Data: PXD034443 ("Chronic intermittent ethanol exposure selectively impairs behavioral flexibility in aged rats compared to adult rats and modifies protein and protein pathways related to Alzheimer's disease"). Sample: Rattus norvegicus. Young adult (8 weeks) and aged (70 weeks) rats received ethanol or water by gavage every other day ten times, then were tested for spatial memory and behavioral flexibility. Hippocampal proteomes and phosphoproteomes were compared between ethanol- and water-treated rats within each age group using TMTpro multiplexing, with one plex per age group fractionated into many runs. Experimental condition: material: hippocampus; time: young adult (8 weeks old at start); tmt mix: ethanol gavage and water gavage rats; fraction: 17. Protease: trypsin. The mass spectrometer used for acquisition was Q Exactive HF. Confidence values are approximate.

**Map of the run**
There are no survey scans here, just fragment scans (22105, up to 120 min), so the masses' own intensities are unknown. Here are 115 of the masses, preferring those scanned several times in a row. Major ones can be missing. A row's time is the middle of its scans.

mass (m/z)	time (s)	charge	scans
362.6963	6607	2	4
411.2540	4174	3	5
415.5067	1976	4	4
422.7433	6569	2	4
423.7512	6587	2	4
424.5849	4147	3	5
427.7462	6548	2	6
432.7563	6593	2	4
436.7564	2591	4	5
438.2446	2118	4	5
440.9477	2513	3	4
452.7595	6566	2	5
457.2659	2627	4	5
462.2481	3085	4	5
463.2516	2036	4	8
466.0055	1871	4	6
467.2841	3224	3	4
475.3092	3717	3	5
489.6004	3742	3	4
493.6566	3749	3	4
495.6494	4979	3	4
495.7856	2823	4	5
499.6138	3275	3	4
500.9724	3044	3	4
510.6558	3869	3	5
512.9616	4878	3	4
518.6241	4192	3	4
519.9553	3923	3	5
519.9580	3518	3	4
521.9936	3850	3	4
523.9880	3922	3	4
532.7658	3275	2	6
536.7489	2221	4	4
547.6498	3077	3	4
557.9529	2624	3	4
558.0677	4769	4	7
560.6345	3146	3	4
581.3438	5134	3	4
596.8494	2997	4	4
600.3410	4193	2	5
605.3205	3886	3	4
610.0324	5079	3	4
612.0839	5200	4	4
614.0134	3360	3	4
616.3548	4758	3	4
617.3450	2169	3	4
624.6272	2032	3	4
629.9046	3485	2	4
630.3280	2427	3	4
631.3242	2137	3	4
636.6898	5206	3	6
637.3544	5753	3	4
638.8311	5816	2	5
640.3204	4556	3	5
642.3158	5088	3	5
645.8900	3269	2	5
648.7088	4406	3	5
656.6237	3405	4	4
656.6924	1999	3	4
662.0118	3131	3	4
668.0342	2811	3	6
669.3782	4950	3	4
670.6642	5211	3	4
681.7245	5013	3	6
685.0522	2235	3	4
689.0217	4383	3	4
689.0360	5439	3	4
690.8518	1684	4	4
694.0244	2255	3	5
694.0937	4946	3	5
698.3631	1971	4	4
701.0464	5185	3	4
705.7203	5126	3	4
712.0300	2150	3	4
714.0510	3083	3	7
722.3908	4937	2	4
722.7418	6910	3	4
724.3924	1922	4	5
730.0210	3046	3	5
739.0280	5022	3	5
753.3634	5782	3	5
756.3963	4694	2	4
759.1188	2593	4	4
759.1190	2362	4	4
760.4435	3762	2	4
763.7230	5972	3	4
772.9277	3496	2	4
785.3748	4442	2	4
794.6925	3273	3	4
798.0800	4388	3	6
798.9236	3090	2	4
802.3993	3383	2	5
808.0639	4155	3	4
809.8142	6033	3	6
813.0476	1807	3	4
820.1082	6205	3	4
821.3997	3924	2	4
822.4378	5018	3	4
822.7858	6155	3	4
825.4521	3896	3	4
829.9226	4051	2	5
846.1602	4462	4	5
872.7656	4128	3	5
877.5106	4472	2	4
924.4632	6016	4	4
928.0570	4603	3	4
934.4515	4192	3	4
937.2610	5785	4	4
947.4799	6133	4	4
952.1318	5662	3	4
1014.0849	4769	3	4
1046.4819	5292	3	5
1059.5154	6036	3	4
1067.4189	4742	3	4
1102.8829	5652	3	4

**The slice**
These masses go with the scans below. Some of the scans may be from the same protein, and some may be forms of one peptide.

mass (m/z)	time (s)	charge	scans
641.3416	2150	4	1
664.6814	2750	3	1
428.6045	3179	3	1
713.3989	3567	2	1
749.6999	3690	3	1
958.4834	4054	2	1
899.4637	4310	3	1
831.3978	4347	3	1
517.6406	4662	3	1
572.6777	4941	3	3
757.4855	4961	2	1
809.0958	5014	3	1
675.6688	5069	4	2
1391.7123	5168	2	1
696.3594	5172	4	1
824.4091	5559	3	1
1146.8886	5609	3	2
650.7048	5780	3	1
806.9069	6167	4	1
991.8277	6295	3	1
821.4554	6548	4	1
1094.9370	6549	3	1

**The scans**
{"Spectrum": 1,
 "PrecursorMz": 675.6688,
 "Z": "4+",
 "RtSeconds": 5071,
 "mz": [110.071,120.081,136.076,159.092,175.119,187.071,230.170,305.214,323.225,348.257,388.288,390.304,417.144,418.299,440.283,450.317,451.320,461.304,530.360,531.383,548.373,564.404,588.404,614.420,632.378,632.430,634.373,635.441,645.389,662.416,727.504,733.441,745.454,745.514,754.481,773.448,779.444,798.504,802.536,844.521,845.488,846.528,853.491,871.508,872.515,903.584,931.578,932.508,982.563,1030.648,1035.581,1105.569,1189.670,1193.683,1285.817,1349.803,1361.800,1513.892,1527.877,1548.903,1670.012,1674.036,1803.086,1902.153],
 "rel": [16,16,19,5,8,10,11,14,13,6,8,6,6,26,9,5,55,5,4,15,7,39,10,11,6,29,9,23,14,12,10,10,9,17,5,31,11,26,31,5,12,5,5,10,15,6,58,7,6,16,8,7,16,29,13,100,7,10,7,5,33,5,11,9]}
Peak identities:
451.320 y1+ +K(+304.21)
564.404 y2+ +L
635.441 y3+ +A
798.504 y4+ +Y
1670.012 y9+
418.299 b1+ +(+304.21)-I
531.383 b2+ +L
632.430 b3+ +T
745.514 b4+ +L
802.536 b5+ +G
931.578 b6+ +E
1030.648 b7+ +V
1803.086 b11+
1902.153 b12+ +V
614.420 b3-H2O+
727.504 b4-H2O+
390.304 a1+
903.584 a6+
187.071 internal GE
530.360 internal PK(+304.21)
645.389 internal PK(+304.21)D
773.448 internal PK(+304.21)DQ
872.515 internal PK(+304.21)DQV
1035.581 internal PK(+304.21)DQVY
136.076 Y immonium
305.214 tag ion
Putative IDs:
1. (+304.21)-ILTLGEVPK(+304.21)DQVYALK(+304.21) (very high)
Protein: Exportin 7 (Xpo7, F1LQM9)

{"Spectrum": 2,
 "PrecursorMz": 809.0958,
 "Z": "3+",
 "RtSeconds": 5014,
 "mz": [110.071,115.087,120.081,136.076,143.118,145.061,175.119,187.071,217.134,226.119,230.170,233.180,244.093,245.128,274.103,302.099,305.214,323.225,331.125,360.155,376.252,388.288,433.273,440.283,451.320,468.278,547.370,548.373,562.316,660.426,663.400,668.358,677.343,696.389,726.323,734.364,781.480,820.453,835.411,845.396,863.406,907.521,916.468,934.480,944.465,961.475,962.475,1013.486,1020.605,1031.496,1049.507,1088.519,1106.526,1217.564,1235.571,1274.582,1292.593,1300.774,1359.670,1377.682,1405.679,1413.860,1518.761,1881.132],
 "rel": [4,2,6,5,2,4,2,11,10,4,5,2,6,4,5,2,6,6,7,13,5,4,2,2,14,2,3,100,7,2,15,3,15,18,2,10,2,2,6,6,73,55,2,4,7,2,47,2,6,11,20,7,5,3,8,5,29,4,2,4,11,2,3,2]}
Peak identities:
451.320 y1+ +K(+304.21)
548.373 y2+ +P
663.400 y3+ +D
907.521 y5+ +PF
1020.605 y6+ +L
376.252 b1+ +(+304.21)-A
433.273 b2+ +G
562.316 b3+ +E
677.343 b4+ +D
734.364 b5+ +G
863.406 b6+ +E
962.475 b7+ +V
1049.507 b8+ +S
1106.526 b9+ +G
1235.571 b10+ +E
1292.593 b11+ +G
1405.679 b12+ +L
1518.761 b13+ +L
845.396 b6-H2O+
944.465 b7-H2O+
1031.496 b8-H2O+
1088.519 b9-H2O+
1217.564 b10-H2O+
1274.582 b11-H2O+
835.411 a6+
934.480 a7+
1377.682 a12+
145.061 internal SG
187.071 internal GE
217.134 internal PF-CO
244.093 internal GEG
245.128 internal PF
274.103 internal SGE
302.099 internal GED
331.125 internal SGEG
360.155 internal PFD
120.081 F immonium
305.214 tag ion
Putative IDs:
1. (+304.21)-AGEDGEVSGEGLLPFDPK(+304.21) (very high)
Protein: Activating signal cointegrator 1 complex subunit 3 (Ascc3, F1LPQ2)

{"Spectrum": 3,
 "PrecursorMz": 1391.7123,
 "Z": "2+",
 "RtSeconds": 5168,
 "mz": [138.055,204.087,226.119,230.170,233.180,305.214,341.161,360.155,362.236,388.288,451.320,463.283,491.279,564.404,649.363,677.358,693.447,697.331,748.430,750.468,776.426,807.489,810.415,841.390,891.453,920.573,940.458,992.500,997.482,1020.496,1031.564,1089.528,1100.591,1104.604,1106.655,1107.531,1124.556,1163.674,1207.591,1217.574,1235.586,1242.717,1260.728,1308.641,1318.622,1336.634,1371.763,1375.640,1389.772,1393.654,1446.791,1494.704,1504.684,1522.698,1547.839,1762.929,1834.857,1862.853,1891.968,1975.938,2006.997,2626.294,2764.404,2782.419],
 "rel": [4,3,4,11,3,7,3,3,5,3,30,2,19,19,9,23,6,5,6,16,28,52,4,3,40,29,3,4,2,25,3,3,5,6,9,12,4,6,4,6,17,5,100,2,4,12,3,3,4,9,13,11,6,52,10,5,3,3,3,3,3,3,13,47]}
Peak identities:
451.320 y1+ +K(+304.21)
564.404 y2+ +L
693.447 y3+ +E
750.468 y4+ +G
807.489 y5+ +G
920.573 y6+ +L
1106.655 y7+ +W
1163.674 y8+ +G
1260.728 y9+ +P
1389.772 y10+ +E
1446.791 y11+ +G
1547.839 y12+ +T
1762.929 y14+ +SQ
1891.968 y15+ +E
2006.997 y16+ +D
362.236 b1+ +(+304.21)-G
491.279 b2+ +E
677.358 b3+ +W
776.426 b4+ +V
891.453 b5+ +D
1020.496 b6+ +E
1107.531 b7+ +S
1235.586 b8+ +Q
1336.634 b9+ +T
1393.654 b10+ +G
1522.698 b11+ +E
1862.853 b14+ +PGW
1975.938 b15+ +L
1242.717 y9-H2O+
1371.763 y10-H2O+
1217.574 b8-H2O+
1318.622 b9-H2O+
1375.640 b10-H2O+
1504.684 b11-H2O+
463.283 a2+
649.363 a3+
748.430 a4+
992.500 a6+
1207.591 a8+
1308.641 a9+
1494.704 a11+
1834.857 a14+
2782.419 parent+
341.161 internal PGW
305.214 tag ion
Putative IDs:
1. (+304.21)-GEWVDESQTGEPGWLGGELK(+304.21) (very high)
Protein: a variant or close relative of Intersectin-1 (Itsn1, Q9WVE9)

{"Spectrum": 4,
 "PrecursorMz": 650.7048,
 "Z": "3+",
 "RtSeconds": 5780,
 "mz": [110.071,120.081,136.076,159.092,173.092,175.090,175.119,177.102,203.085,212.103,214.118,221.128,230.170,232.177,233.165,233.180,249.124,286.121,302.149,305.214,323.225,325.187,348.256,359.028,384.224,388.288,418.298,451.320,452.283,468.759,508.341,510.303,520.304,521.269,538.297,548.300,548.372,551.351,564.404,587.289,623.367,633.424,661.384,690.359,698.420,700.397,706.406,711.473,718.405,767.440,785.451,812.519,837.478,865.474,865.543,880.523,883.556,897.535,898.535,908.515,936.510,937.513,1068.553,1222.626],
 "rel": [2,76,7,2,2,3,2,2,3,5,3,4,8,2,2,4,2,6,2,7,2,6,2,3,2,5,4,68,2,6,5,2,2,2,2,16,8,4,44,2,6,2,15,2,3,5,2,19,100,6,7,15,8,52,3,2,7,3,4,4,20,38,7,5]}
Peak identities:
451.320 y1+ +K(+304.21)
564.404 y2+ +L
711.473 y3+ +F
812.519 y4+ +T
883.556 y5+ +A
548.300 b3+ +(+304.21)-GGE
661.384 b4+ +L
718.405 b5+ +G
865.474 b6+ +F
936.510 b7+ +A
865.543 y5-H2O+
700.397 b5-H2O+
520.304 a3+
837.478 a6+
908.515 a7+
173.092 internal AT
175.090 internal AM-CO
203.085 internal AM
221.128 internal TF-CO
249.124 internal TF
120.081 F immonium
305.214 tag ion
Putative IDs:
1. (+304.21)-GGELGFAMATFLK(+304.21) (very high)
Protein: RCG20886 (Acot3, A6JDS8)

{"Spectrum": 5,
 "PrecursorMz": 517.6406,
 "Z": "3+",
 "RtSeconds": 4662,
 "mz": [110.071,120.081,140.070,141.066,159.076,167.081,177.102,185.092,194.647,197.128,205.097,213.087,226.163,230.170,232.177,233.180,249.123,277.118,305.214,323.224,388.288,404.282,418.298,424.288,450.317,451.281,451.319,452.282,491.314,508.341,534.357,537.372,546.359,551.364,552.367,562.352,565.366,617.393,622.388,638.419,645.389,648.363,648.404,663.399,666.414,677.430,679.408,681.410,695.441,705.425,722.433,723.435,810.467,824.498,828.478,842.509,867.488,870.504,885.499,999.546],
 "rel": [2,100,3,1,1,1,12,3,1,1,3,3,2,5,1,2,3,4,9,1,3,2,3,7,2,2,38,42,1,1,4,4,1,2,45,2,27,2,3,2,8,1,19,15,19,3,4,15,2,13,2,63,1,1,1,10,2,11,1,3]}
Peak identities:
451.319 y1+ +K(+304.21)
226.163 y1++
552.367 y2+ +T
681.410 y3+ +E
828.478 y4+ +F
885.499 y5+ +G
452.282 b1+ +(+304.21)-F
565.366 b2+ +L
666.414 b3+ +T
723.435 b4+ +G
870.504 b5+ +F
999.546 b6+ +E
534.357 y2-H2O+
663.399 y3-H2O+
810.467 y4-H2O+
867.488 y5-H2O+
648.404 b3-H2O+
705.425 b4-H2O+
424.288 a1+
537.372 a2+
638.419 a3+
695.441 a4+
842.509 a5+
141.066 internal TG-H2O
159.076 internal TG
177.102 internal GF-CO
205.097 internal GF
249.123 internal FE-CO
277.118 internal FE
120.081 F immonium
305.214 tag ion
Putative IDs:
1. (+304.21)-FLTGFETK(+304.21) (very high)
Protein: Atypical kinase COQ8B, mitochondrial (Coq8b, Q6AY19)

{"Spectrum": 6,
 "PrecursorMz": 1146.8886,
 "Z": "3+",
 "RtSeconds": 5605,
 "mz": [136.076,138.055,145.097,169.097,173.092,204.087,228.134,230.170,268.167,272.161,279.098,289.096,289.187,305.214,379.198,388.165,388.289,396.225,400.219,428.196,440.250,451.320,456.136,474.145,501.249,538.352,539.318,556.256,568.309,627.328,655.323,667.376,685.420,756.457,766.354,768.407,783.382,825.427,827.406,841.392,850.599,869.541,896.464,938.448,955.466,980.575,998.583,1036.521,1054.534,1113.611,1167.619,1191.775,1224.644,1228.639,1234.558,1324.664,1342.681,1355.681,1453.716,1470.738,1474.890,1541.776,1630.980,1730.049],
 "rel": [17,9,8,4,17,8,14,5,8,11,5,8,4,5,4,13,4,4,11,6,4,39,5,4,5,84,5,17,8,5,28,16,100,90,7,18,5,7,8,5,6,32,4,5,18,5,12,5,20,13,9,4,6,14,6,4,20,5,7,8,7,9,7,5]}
Peak identities:
451.320 y1+ +K(+304.21)
538.352 y2+ +S
685.420 y3+ +F
756.457 y4+ +A
869.541 y5+ +L
998.583 y6+ +E
1113.611 y7+ +D
1228.639 y8+ +D
1342.681 y9+ +N
1470.738 y10+ +Q
1541.776 y11+ +A
173.092 b2+ +TA
272.161 b3+ +V
400.219 b4+ +Q
568.309 b6+ +PA
667.376 b7+ +V
827.406 b8+ +C(+57.02)
955.466 b9+ +Q
1054.534 b10+ +V
1167.619 b11+ +I
1224.644 b12+ +G
1355.681 b13+ +M
980.575 y6-H2O+
1324.664 y9-H2O+
1453.716 y10-NH3+
938.448 b9-NH3+
1036.521 b10-H2O+
145.097 a2+
169.097 internal PA
228.134 internal VQ
268.167 internal PAV
279.098 internal YD
289.096 internal C(+57.02)Q
388.165 internal VC(+57.02)Q
396.225 internal AVQP
428.196 internal PAVC(+57.02)
474.145 internal NDDE
501.249 internal C(+57.02)QVI
556.256 internal PAVC(+57.02)Q
655.323 internal PAVC(+57.02)QV
136.076 Y immonium
305.214 tag ion
Putative IDs:
1. TAVQPAVC(+57.02)QVIGMYDYTAQNDDELAFSK(+304.21) (very high)
Protein: Intersectin-1 (Itsn1, Q9WVE9)

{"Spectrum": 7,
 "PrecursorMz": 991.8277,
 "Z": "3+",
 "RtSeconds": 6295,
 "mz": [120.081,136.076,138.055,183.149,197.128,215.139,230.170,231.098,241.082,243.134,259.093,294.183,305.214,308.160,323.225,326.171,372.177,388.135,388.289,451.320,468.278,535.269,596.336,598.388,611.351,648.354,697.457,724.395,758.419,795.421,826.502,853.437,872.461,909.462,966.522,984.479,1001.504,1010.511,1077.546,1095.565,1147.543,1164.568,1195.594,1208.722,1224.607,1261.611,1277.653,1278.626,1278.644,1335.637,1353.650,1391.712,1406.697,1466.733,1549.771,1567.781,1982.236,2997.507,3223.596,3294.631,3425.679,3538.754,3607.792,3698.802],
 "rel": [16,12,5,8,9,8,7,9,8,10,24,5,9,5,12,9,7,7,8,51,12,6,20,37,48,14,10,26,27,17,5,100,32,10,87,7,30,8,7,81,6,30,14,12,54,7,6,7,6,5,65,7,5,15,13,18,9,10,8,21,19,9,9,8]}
Peak identities:
451.320 y1+ +K(+304.21)
611.351 y2+ +C(+57.02)
758.419 y3+ +F
872.461 y4+ +N
1001.504 y5+ +E
1164.568 y6+ +Y
1277.653 y7+ +L
1406.697 y8+ +E
468.278 b1+ +(+304.21)-Y
596.336 b2+ +Q
724.395 b3+ +Q
853.437 b4+ +E
966.522 b5+ +L
1095.565 b6+ +E
1224.607 b7+ +E
1353.650 b8+ +E
1466.733 b9+ +I
1567.781 b10+ +T
984.479 y5-NH3+
1147.543 y6-NH3+
1077.546 b6-H2O+
1335.637 b8-H2O+
1549.771 b10-H2O+
197.128 internal IT-H2O
215.139 internal IT
231.098 internal TE
241.082 internal EE-H2O
243.134 internal EL
259.093 internal EE
372.177 internal ELE
388.135 internal EEE
120.081 F immonium
136.076 Y immonium
305.214 tag ion
Putative IDs:
1. (+304.21)-YQQELEEEITELYENFC(+57.02)K(+304.21) (very high)
Protein: Atlastin-3 (Atl3, Q0ZHH6)

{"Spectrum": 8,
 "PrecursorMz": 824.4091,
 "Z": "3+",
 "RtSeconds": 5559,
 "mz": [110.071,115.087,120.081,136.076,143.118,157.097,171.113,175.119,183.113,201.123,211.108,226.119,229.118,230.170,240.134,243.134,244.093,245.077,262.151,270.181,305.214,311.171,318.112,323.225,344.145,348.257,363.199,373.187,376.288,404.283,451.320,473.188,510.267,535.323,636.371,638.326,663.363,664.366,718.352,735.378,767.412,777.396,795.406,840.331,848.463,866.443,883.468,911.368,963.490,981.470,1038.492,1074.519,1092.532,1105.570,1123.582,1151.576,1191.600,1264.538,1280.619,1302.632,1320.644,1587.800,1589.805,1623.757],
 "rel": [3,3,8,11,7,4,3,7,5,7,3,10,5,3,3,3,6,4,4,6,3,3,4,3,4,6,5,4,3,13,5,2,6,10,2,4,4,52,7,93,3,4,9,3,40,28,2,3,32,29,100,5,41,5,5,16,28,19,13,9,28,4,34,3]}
Peak identities:
175.119 y1+ +R
262.151 y2+ +S
363.199 y3+ +T
510.267 y4+ +F
638.326 y5+ +Q
735.378 y6+ +P
848.463 y7+ +L
963.490 y8+ +D
1092.532 y9+ +E
1191.600 y10+ +V
1320.644 y11+ +E
404.283 b1+ +(+304.21)-V
535.323 b2+ +M
664.366 b3+ +E
795.406 b4+ +M
866.443 b5+ +A
981.470 b6+ +D
1038.492 b7+ +G
1151.576 b8+ +I
1280.619 b9+ +E
1623.757 b12+ +VED
718.352 y6-NH3+
1074.519 y9-H2O+
1302.632 y11-H2O+
777.396 b4-H2O+
376.288 a1+
636.371 a3+
767.412 a4+
1123.582 a8+
143.118 internal GI-CO
171.113 internal GI
201.123 internal EV-CO
211.108 internal EV-H2O
226.119 internal PQ
229.118 internal EV
243.134 internal IE
244.093 internal ADG
245.077 internal ED
318.112 internal MAD
344.145 internal VED
373.187 internal PQF
473.188 internal EVED
120.081 F immonium
305.214 tag ion
Putative IDs:
1. (+304.21)-VMEMADGIEVEDLPQFTSR (very high)
Protein: CDKN2AIP N-terminal-like protein (Cdkn2aipnl, Q5RK03)

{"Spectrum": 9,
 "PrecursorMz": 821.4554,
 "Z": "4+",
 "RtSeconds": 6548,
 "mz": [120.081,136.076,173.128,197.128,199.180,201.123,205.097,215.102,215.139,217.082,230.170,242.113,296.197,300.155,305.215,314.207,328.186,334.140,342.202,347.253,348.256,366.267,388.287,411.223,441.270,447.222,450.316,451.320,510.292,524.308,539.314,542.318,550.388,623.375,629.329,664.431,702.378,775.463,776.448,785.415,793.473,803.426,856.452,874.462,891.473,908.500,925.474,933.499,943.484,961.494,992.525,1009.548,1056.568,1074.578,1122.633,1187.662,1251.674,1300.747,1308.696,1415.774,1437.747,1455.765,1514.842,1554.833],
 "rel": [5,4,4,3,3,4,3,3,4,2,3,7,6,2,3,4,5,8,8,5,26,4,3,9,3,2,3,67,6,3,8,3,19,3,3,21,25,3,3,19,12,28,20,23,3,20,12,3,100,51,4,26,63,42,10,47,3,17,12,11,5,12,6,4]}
Peak identities:
451.320 y1+ +K(+304.21)
550.388 y2+ +V
664.431 y3+ +N
793.473 y4+ +E
908.500 y5+ +D
1009.548 y6+ +T
1122.633 y7+ +L
1251.674 y8+ +E
1308.696 y9+ +G
1455.765 y10+ +F
1554.833 y11+ +V
539.314 b2+ +(+304.21)-SF
702.378 b3+ +Y
803.426 b4+ +T
874.462 b5+ +A
961.494 b6+ +S
1074.578 b7+ +L
1187.662 b8+ +L
1300.747 b9+ +I
1415.774 b10+ +D
1514.842 b11+ +V
775.463 y4-H2O+
776.448 y4-NH3+
891.473 y5-NH3+
992.525 y6-NH3+
1437.747 y10-H2O+
785.415 b4-H2O+
856.452 b5-H2O+
943.484 b6-H2O+
1056.568 b7-H2O+
933.499 a6+
173.128 internal SL-CO
197.128 internal IT-H2O
201.123 internal SL
205.097 internal FG
215.102 internal DV
215.139 internal IT
217.082 internal TD
296.197 internal SLL-H2O
300.155 internal GEL
314.207 internal SLL
328.186 internal IDV
334.140 internal FGE
342.202 internal LID
441.270 internal LIDV
447.222 internal FGEL
120.081 F immonium
136.076 Y immonium
305.215 tag ion
Putative IDs:
1. (+304.21)-SFYTASLLIDVITVFGELTDENVK(+304.21) (very high)
Protein: Vacuolar protein sorting-associated protein VTA1 homolog (Vta1, A6JP73)

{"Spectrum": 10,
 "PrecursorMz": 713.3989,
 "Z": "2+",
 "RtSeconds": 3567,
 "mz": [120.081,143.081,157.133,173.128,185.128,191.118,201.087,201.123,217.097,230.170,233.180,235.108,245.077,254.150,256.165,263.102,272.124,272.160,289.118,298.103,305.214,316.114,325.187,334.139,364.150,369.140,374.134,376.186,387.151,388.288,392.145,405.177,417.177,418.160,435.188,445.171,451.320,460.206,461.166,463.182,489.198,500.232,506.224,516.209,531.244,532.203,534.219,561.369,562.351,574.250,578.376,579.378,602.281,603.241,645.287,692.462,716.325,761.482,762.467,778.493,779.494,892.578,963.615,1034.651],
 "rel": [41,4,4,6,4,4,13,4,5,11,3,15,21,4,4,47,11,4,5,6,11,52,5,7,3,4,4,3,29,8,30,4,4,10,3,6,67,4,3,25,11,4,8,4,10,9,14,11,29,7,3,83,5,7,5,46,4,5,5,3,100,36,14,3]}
Peak identities:
451.320 y1+ +K(+304.21)
579.378 y2+ +Q
692.462 y3+ +I
779.494 y4+ +S
892.578 y5+ +L
963.615 y6+ +A
1034.651 y7+ +A
263.102 b2+ +FD
392.145 b3+ +E
463.182 b4+ +A
534.219 b5+ +A
561.369 y2-H2O+
562.351 y2-NH3+
761.482 y4-H2O+
762.467 y4-NH3+
374.134 b3-H2O+
445.171 b4-H2O+
516.209 b5-H2O+
716.325 b7-H2O+
235.108 a2+
364.150 a3+
435.188 a4+
506.224 a5+
143.081 internal AA
157.133 internal AL-CO
173.128 internal LS-CO
185.128 internal AL
201.087 internal EA
201.123 internal LS
245.077 internal DE
254.150 internal ALS-H2O
256.165 internal AAL
272.124 internal EAA
272.160 internal ALS
298.103 internal DEA-H2O
316.114 internal DEA
387.151 internal DEAA
120.081 F immonium
305.214 tag ion
Putative IDs:
1. FDEAALSIQK(+304.21) (very high)
Protein: Gamma-soluble NSF attachment protein (Napg, A6IXL2)

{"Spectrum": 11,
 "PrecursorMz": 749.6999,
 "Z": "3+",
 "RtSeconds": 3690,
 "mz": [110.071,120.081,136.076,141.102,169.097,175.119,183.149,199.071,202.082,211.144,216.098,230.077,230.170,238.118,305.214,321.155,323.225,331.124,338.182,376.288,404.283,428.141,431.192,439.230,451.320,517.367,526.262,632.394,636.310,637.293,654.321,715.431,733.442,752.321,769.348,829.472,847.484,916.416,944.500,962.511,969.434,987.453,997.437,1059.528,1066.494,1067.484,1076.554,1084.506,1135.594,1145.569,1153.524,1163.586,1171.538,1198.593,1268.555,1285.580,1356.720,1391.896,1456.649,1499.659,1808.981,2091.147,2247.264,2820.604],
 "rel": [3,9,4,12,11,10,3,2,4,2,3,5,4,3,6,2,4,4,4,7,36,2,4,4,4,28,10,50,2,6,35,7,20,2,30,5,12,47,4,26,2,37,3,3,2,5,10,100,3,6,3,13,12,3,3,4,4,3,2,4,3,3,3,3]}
Peak identities:
175.119 y1+ +R
338.182 y2+ +Y
439.230 y3+ +T
526.262 y4+ +S
654.321 y5+ +Q
769.348 y6+ +D
916.416 y7+ +F
987.453 y8+ +A
1084.506 y9+ +P
1171.538 y10+ +S
1285.580 y11+ +N
404.283 b1+ +(+304.21)-V
517.367 b2+ +L
632.394 b3+ +D
733.442 b4+ +T
847.484 b5+ +N
962.511 b6+ +D
1076.554 b7+ +N
1163.586 b8+ +S
321.155 y2-NH3+
636.310 y5-H2O+
637.293 y5-NH3+
752.321 y6-NH3+
969.434 y8-H2O+
1066.494 y9-H2O+
1067.484 y9-NH3+
1153.524 y10-H2O+
1268.555 y11-NH3+
715.431 b4-H2O+
829.472 b5-H2O+
944.500 b6-H2O+
1059.528 b7-NH3+
1145.569 b8-H2O+
376.288 a1+
1135.594 a8+
141.102 internal PA-CO
169.097 internal PA
202.082 internal NS
216.098 internal TN
230.077 internal ND
331.124 internal DTN
431.192 internal PAFD
120.081 F immonium
136.076 Y immonium
305.214 tag ion
Putative IDs:
1. (+304.21)-VLDTNDNSPAFDQSTYR (very high)
Protein: Cadherin-related neuronal receptor c2 (Pcdhac2, Q767H7)

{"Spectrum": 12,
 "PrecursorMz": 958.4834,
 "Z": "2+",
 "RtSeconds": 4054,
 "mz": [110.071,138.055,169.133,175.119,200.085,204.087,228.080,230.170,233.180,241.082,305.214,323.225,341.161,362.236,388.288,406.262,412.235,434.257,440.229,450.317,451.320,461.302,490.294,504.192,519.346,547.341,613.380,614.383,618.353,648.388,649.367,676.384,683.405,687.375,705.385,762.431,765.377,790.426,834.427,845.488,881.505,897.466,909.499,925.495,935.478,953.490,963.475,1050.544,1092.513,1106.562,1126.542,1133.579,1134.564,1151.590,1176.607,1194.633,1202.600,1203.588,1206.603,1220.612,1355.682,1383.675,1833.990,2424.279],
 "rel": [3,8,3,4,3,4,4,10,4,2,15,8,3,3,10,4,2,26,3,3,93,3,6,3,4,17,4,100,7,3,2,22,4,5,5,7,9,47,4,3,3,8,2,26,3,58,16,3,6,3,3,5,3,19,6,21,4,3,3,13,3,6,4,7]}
Peak identities:
451.320 y1+ +K(+304.21)
614.383 y2+ +Y
765.377 y3+ +C(+47.98)
963.475 y5+ +PT
1126.542 y6+ +Y
434.257 b1+ +(+304.21)-E
547.341 b2+ +I
676.384 b3+ +E
790.426 b4+ +N
953.490 b5+ +Y
1050.544 b6+ +P
1151.590 b7+ +T
935.478 b5-H2O+
1133.579 b7-H2O+
1134.564 b7-NH3+
406.262 a1+
519.346 a2+
648.388 a3+
762.431 a4+
925.495 a5+
305.214 tag ion
Putative IDs:
1. (+304.21)-EIENYPTC(+47.98)YK(+304.21) (high)
Protein: Gamma-soluble NSF attachment protein (Napg, A6IXL2)

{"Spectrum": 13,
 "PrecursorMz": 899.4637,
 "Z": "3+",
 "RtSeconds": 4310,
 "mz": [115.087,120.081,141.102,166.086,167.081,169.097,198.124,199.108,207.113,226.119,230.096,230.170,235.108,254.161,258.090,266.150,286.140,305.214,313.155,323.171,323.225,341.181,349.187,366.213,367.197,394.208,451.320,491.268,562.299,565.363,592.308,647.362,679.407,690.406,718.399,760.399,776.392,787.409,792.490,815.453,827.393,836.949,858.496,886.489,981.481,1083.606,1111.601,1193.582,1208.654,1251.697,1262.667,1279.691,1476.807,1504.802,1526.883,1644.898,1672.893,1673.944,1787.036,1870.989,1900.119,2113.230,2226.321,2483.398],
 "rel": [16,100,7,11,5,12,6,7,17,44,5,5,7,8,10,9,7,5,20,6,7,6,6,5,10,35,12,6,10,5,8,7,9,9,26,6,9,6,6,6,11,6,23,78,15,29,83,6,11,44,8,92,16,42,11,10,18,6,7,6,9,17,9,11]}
Peak identities: none made
Putative IDs: unknown

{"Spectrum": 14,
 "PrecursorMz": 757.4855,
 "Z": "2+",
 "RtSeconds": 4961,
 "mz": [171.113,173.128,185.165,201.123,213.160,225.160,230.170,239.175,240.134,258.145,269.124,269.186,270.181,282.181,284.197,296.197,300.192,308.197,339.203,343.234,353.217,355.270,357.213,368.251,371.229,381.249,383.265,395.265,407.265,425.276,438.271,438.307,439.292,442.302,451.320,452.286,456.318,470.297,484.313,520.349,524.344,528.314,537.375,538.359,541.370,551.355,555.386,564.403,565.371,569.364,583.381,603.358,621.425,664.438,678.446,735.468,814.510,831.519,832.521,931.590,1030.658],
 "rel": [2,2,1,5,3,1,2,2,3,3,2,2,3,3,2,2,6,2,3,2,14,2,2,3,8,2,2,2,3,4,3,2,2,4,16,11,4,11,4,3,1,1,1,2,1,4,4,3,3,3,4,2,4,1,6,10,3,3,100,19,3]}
Peak identities:
451.320 y1+ +K(+304.21)
564.403 y2+ +I
621.425 y3+ +G
678.446 y4+ +G
735.468 y5+ +G
832.521 y6+ +P
931.590 y7+ +V
1030.658 y8+ +V
171.113 b2+ +LG
284.197 b3+ +L
371.229 b4+ +S
484.313 b5+ +L
583.381 b6+ +V
353.217 b4-H2O+
565.371 b6-H2O+
664.438 b7-H2O+
343.234 a4+
456.318 a5+
555.386 a6+
173.128 internal LS-CO
185.165 internal LV-CO
201.123 internal LS
213.160 internal LV
240.134 internal GLS-H2O
258.145 internal GLS
269.124 internal PGGG
282.181 internal SLV-H2O
296.197 internal VVP
300.192 internal SLV
Putative IDs:
1. LGLSLVVPGGGIK(+304.21) (very high)
Protein: Gamma-soluble NSF attachment protein (Napg, A6IXL2)

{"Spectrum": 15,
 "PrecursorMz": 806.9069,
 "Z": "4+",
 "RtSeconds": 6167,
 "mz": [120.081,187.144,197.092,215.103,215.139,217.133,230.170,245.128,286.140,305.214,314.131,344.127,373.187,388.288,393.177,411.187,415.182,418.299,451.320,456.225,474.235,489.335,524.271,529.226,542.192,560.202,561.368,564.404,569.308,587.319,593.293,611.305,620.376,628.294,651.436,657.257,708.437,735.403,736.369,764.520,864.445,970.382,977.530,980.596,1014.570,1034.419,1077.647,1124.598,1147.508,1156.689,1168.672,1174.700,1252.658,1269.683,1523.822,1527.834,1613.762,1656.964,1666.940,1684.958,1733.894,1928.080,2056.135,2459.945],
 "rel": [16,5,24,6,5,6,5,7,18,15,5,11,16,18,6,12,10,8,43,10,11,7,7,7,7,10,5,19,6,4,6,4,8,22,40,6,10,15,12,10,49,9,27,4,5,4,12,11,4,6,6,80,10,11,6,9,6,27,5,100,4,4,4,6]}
Peak identities:
451.320 y1+ +K(+304.21)
564.404 y2+ +L
651.436 y3+ +S
764.520 y4+ +I
980.596 y6+ +SE
1077.647 y7+ +P
1174.700 y8+ +P
1733.894 y13+
215.103 b2+ +(+42.01)-TA
286.140 b3+ +A
415.182 b4+ +E
529.226 b5+ +N
628.294 b6+ +V
1156.689 y8-H2O+
197.092 b2-H2O+
1034.419 b9-H2O+
1147.508 b10-H2O+
344.127 internal PMD
411.187 internal SEPP
524.271 internal PPSEI
560.202 internal PMDSE
611.305 internal PPSEIS
657.257 internal PMDSEP
305.214 tag ion
Putative IDs:
1. (+42.01)-TAAENVC(+57.02)YTLINVPMDSEPPSEISLK(+304.21) (very high)
Protein: Coatomer subunit beta (Copb1, P23514)

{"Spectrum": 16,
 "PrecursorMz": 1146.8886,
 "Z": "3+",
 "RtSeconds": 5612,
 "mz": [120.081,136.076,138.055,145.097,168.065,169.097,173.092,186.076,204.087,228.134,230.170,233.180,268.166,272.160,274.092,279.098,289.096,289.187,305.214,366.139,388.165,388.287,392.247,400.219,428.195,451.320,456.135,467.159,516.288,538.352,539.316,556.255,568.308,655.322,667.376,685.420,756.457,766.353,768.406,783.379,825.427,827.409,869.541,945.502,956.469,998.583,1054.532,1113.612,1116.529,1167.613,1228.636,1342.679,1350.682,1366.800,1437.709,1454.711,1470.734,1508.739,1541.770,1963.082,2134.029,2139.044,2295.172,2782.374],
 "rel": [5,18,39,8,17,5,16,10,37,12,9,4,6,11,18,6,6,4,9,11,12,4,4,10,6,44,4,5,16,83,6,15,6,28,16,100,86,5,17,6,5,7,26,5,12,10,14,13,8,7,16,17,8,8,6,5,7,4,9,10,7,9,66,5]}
Same precursor as scan 6 and at about the same time. The peaks in common include that scan's y4+, y5+, y6+, y7+, y8+, y9+, y10+ and y11+.
Peak identities:
451.320 y1+ +K(+304.21)
538.352 y2+ +S
685.420 y3+ +F
756.457 y4+ +A
869.541 y5+ +L
998.583 y6+ +E
1113.612 y7+ +D
1228.636 y8+ +D
1342.679 y9+ +N
1470.734 y10+ +Q
1541.770 y11+ +A
173.092 b2+ +TA
272.160 b3+ +V
400.219 b4+ +Q
568.308 b6+ +PA
667.376 b7+ +V
827.409 b8+ +C(+57.02)
1054.532 b10+ +QV
1167.613 b11+ +I
145.097 a2+
169.097 internal PA
228.134 internal VQ
268.166 internal PAV
279.098 internal YD
289.096 internal C(+57.02)Q
388.165 internal VC(+57.02)Q
428.195 internal PAVC(+57.02)
467.159 internal GMYD
556.255 internal PAVC(+57.02)Q
655.322 internal PAVC(+57.02)QV
120.081 F immonium
136.076 Y immonium
305.214 tag ion
Putative IDs:
1. TAVQPAVC(+57.02)QVIGMYDYTAQNDDELAFSK(+304.21) (very high)
Protein: Intersectin-1 (Itsn1, Q9WVE9)

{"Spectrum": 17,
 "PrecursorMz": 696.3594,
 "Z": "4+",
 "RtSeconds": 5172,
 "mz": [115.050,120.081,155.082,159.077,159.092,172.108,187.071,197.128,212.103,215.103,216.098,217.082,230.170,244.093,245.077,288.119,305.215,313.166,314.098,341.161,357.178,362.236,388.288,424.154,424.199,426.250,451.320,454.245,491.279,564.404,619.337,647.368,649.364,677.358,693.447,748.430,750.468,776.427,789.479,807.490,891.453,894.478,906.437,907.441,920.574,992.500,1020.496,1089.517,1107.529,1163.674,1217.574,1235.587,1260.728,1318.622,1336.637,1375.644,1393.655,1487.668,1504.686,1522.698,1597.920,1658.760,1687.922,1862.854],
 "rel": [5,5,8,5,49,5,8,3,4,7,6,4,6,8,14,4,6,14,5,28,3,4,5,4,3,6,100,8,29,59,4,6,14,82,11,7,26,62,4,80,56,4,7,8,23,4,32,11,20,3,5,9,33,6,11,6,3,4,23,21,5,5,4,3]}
The same neutral mass as scan 3, at another charge and at about the same time. Shared peaks include that scan's y1+, y2+, y3+, y4+, y5+, y6+, y8+ and y9+.
Peak identities:
451.320 y1+ +K(+304.21)
564.404 y2+ +L
693.447 y3+ +E
750.468 y4+ +G
807.490 y5+ +G
920.574 y6+ +L
1163.674 y8+ +GW
1260.728 y9+ +P
362.236 b1+ +(+304.21)-G
491.279 b2+ +E
677.358 b3+ +W
776.427 b4+ +V
891.453 b5+ +D
1020.496 b6+ +E
1107.529 b7+ +S
1235.587 b8+ +Q
1336.637 b9+ +T
1393.655 b10+ +G
1522.698 b11+ +E
1862.854 b14+ +PGW
789.479 y5-H2O+
1089.517 b7-H2O+
1217.574 b8-H2O+
1318.622 b9-H2O+
1375.644 b10-H2O+
1504.686 b11-H2O+
1658.760 b13-H2O+
649.364 a3+
748.430 a4+
992.500 a6+
115.050 internal GG
155.082 internal PG
159.077 internal TG
187.071 internal GE
215.103 internal VD
216.098 internal SQ
217.082 internal ES
244.093 internal GGE
245.077 internal DE
288.119 internal TGE
341.161 internal PGW
357.178 internal LGGE
454.245 internal PGWL
159.092 W immonium
305.215 tag ion
Putative IDs:
1. (+304.21)-GEWVDESQTGEPGWLGGELK(+304.21) (very high)
Protein: a variant or close relative of Intersectin-1 (Itsn1, Q9WVE9)

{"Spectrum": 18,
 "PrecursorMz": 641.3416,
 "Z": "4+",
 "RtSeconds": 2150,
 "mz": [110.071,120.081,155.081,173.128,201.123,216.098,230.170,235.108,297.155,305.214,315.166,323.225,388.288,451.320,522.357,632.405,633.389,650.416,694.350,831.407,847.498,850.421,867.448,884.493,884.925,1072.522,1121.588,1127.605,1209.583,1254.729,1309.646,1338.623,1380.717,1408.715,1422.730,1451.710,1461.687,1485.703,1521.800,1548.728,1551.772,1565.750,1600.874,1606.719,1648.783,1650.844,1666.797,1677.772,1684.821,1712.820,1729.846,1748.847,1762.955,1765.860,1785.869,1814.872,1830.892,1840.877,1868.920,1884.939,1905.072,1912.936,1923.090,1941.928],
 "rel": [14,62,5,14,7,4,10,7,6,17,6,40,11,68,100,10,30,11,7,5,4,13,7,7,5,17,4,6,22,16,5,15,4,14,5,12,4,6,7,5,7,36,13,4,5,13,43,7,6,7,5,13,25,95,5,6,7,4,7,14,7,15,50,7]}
Peak identities:
451.320 y1+ +K(+304.21)
522.357 y2+ +A
650.416 y3+ +Q
1830.892 y13+
1408.715 b10+
1521.800 b11+ +L
1650.844 b12+ +E
1765.860 b13+ +D
1912.936 b14+ +F
632.405 y3-H2O+
633.389 y3-NH3+
1684.821 y12-NH3+
1748.847 b13-NH3+
1380.717 a10+
1884.939 a14+
216.098 internal TN
110.071 H immonium
120.081 F immonium
305.214 tag ion
Putative IDs:
1. (+304.21)-VTNIEHHSGELEDFQAK(+304.21) (very high)
Protein: Myosin phosphatase Rho interacting protein (Mprip, A0A0G2JUR5)

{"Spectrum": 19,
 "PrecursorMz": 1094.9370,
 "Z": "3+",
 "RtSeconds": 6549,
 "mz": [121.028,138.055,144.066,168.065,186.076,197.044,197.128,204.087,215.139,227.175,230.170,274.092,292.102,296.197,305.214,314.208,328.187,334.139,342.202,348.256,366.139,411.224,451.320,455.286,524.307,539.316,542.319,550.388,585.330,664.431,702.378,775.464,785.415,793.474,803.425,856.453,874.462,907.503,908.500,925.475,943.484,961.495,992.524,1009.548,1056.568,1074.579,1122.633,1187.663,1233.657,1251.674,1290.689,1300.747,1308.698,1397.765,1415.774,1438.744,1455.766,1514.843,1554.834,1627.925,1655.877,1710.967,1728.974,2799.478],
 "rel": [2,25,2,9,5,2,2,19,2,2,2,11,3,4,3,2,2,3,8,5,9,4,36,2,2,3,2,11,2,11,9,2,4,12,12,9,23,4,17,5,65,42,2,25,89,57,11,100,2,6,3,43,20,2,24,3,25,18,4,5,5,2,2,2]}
The same neutral mass as scan 9, at another charge and at about the same time. Recurring here: that scan's y4+, y5+, y6+, y7+, y8+, y9+, y10+ and y11+.
Peak identities:
451.320 y1+ +K(+304.21)
550.388 y2+ +V
664.431 y3+ +N
793.474 y4+ +E
908.500 y5+ +D
1009.548 y6+ +T
1122.633 y7+ +L
1251.674 y8+ +E
1308.698 y9+ +G
1455.766 y10+ +F
1554.834 y11+ +V
1655.877 y12+ +T
539.316 b2+ +(+304.21)-SF
702.378 b3+ +Y
803.425 b4+ +T
874.462 b5+ +A
961.495 b6+ +S
1074.579 b7+ +L
1187.663 b8+ +L
1300.747 b9+ +I
1415.774 b10+ +D
1514.843 b11+ +V
1627.925 b12+ +I
1728.974 b13+ +T
775.464 y4-H2O+
992.524 y6-NH3+
1233.657 y8-H2O+
1290.689 y9-H2O+
1438.744 y10-NH3+
785.415 b4-H2O+
856.453 b5-H2O+
943.484 b6-H2O+
1056.568 b7-H2O+
1397.765 b10-H2O+
1710.967 b13-H2O+
197.128 internal IT-H2O
215.139 internal IT
227.175 internal LL
296.197 internal SLL-H2O
314.208 internal SLL
328.187 internal IDV
334.139 internal FGE
342.202 internal LID
455.286 internal LLID
305.214 tag ion
Putative IDs:
1. (+304.21)-SFYTASLLIDVITVFGELTDENVK(+304.21) (very high)
Protein: Vacuolar protein sorting-associated protein VTA1 homolog (Vta1, A6JP73)

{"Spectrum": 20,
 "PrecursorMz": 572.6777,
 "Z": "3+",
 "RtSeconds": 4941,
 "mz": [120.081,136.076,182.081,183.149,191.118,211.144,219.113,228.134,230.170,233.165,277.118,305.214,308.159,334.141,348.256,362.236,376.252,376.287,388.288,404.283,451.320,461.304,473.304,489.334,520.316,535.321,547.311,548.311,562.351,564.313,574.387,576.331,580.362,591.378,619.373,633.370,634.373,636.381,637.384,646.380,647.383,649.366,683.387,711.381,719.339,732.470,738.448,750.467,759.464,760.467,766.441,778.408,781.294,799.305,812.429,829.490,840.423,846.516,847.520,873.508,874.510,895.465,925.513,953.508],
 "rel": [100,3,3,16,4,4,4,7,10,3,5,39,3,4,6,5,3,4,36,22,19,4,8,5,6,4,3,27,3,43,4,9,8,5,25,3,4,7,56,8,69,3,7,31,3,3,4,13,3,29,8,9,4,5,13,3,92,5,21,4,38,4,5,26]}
Peak identities: none made
Putative IDs: unassigned

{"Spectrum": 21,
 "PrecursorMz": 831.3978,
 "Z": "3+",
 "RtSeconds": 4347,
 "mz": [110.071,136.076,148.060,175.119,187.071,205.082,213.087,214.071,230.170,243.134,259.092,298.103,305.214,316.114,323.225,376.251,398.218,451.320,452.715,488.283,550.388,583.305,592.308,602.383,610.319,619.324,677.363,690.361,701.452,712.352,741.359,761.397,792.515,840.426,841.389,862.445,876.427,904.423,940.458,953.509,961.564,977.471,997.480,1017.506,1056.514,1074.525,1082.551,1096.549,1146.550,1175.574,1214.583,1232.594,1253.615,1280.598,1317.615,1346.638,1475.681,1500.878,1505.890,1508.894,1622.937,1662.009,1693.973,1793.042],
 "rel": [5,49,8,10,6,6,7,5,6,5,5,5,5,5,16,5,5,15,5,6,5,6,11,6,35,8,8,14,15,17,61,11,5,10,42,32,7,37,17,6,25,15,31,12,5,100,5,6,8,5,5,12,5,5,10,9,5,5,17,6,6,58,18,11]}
Peak identities:
175.119 y1+ +R
488.283 y4+ +ALE
619.324 y5+ +M
690.361 y6+ +A
761.397 y7+ +A
862.445 y8+ +T
977.471 y9+ +D
1074.525 y10+ +P
1175.574 y11+ +T
1232.594 y12+ +G
1346.638 y13+ +N
1475.681 y14+ +E
376.251 b1+ +(+304.21)-A
610.319 b3+ +SM(+15.99)
741.359 b4+ +M
904.423 b5+ +Y
1017.506 b6+ +L
1146.550 b7+ +E
1317.615 b9+ +NG
1056.514 y10-H2O+
1214.583 y12-H2O+
592.308 b3-H2O+
677.363 b4-CH4SO+
840.426 b5-CH4SO+
953.509 b6-CH4SO+
1082.551 b7-CH4SO+
1253.615 b9-CH4SO+
876.427 a5+
213.087 internal PD
243.134 internal LE
136.076 Y immonium
305.214 tag ion
Putative IDs:
1. (+304.21)-ASM(+15.99)MYLENGTPDTAAMALER (very high)
Protein: Gamma-soluble NSF attachment protein (Napg, A6IXL2)

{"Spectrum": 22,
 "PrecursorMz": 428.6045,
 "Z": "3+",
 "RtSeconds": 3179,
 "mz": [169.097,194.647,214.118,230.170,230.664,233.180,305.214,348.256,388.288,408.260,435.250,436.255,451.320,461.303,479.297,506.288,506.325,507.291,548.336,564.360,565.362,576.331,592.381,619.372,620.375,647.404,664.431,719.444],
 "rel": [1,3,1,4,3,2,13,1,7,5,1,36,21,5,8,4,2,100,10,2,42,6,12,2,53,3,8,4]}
Peak identities:
451.320 y1+ +K(+304.21)
565.362 b2+ +(+304.21)-LF
719.444 b4+ +GP
548.336 y3-NH3+
305.214 tag ion
Putative IDs:
1. (+304.21)-LFGPGGK(+304.21) (high)
Protein: DnaJ homolog subfamily C member 7 (Dnajc7, A0A0G2K435)

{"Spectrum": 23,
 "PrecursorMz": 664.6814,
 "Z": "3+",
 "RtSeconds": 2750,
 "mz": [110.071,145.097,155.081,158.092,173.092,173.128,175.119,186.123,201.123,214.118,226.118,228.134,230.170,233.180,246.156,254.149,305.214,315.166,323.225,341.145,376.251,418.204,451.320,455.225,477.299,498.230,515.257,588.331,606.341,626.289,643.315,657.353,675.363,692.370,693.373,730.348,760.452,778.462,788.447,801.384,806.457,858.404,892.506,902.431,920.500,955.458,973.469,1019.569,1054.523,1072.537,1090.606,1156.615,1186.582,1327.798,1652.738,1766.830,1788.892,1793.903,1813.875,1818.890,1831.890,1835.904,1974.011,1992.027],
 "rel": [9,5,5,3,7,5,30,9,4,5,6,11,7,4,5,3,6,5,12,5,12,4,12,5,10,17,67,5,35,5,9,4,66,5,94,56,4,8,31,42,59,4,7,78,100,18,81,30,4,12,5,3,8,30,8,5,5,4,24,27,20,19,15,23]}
Peak identities:
175.119 y1+ +R
418.204 y4+ +GAD
515.257 y5+ +P
643.315 y6+ +Q
730.348 y7+ +S
801.384 y8+ +A
902.431 y9+ +T
973.469 y10+ +A
1072.537 y11+ +V
1186.582 y12+ +N
376.251 b1+ +(+304.21)-A
477.299 b2+ +T
606.341 b3+ +E
693.373 b4+ +S
806.457 b5+ +L
920.500 b6+ +N
1019.569 b7+ +V
1090.606 b8+ +A
158.092 y1-NH3+
498.230 y5-NH3+
626.289 y6-NH3+
955.458 y10-H2O+
1054.523 y11-H2O+
588.331 b3-H2O+
675.363 b4-H2O+
788.447 b5-H2O+
778.462 a5+
892.506 a6+
1992.027 parent+
145.097 internal AT-CO
155.081 internal PG
173.092 internal AT
173.128 internal SL-CO
186.123 internal NV-CO
201.123 internal SL
214.118 internal NV
226.118 internal QP
228.134 internal LN
315.166 internal SLN
341.145 internal PGAD
305.214 tag ion
Putative IDs:
1. (+304.21)-ATESLNVATASQPGADR (very high)
Protein: RB binding protein 6, ubiquitin ligase (Rbbp6, A0ABK0LEQ4)

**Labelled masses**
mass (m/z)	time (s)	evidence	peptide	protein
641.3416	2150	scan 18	(+304.21)-VTNIEHHSGELEDFQAK(+304.21)	Mprip
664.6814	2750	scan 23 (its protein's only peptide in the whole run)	(+304.21)-ATESLNVATASQPGADR	Rbbp6 (rests on one peptide)
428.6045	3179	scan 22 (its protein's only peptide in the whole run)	(+304.21)-LFGPGGK(+304.21)	Dnajc7 (rests on one peptide)
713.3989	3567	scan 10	FDEAALSIQK(+304.21)	Napg
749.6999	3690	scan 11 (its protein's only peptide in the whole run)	(+304.21)-VLDTNDNSPAFDQSTYR	Pcdhac2 (rests on one peptide)
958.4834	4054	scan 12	(+304.21)-EIENYPTC(+47.98)YK(+304.21)	Napg
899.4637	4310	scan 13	unknown	-
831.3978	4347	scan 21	(+304.21)-ASM(+15.99)MYLENGTPDTAAMALER	Napg
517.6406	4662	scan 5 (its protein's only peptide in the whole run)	(+304.21)-FLTGFETK(+304.21)	Coq8b (rests on one peptide)
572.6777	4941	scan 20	unknown	-
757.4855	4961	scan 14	LGLSLVVPGGGIK(+304.21)	Napg
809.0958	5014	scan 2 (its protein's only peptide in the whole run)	(+304.21)-AGEDGEVSGEGLLPFDPK(+304.21)	Ascc3 (rests on one peptide)
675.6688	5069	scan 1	(+304.21)-ILTLGEVPK(+304.21)DQVYALK(+304.21)	Xpo7
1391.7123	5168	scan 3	(+304.21)-GEWVDESQTGEPGWLGGELK(+304.21)	a variant or close relative of Itsn1
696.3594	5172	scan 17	(+304.21)-GEWVDESQTGEPGWLGGELK(+304.21)	a variant or close relative of Itsn1
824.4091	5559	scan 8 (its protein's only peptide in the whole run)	(+304.21)-VMEMADGIEVEDLPQFTSR	Cdkn2aipnl (rests on one peptide)
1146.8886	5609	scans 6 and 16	TAVQPAVC(+57.02)QVIGMYDYTAQNDDELAFSK(+304.21)	Itsn1
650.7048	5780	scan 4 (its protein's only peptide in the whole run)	(+304.21)-GGELGFAMATFLK(+304.21)	Acot3 (rests on one peptide)
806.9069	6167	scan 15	(+42.01)-TAAENVC(+57.02)YTLINVPMDSEPPSEISLK(+304.21)	Copb1
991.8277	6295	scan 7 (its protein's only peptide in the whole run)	(+304.21)-YQQELEEEITELYENFC(+57.02)K(+304.21)	Atl3 (rests on one peptide)
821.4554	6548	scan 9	(+304.21)-SFYTASLLIDVITVFGELTDENVK(+304.21)	Vta1
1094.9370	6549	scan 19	(+304.21)-SFYTASLLIDVITVFGELTDENVK(+304.21)	Vta1

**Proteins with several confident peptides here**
- Scans 3, 6, 16 and 17: 2 peptides of Intersectin-1 (Itsn1, Q9WVE9) or of its close relatives.
- Scans 10, 12, 14 and 21: 4 peptides of Gamma-soluble NSF attachment protein (Napg, A6IXL2). These scans cover residues 101-120, 170-179, 186-195 and 269-281 of its 312 residues.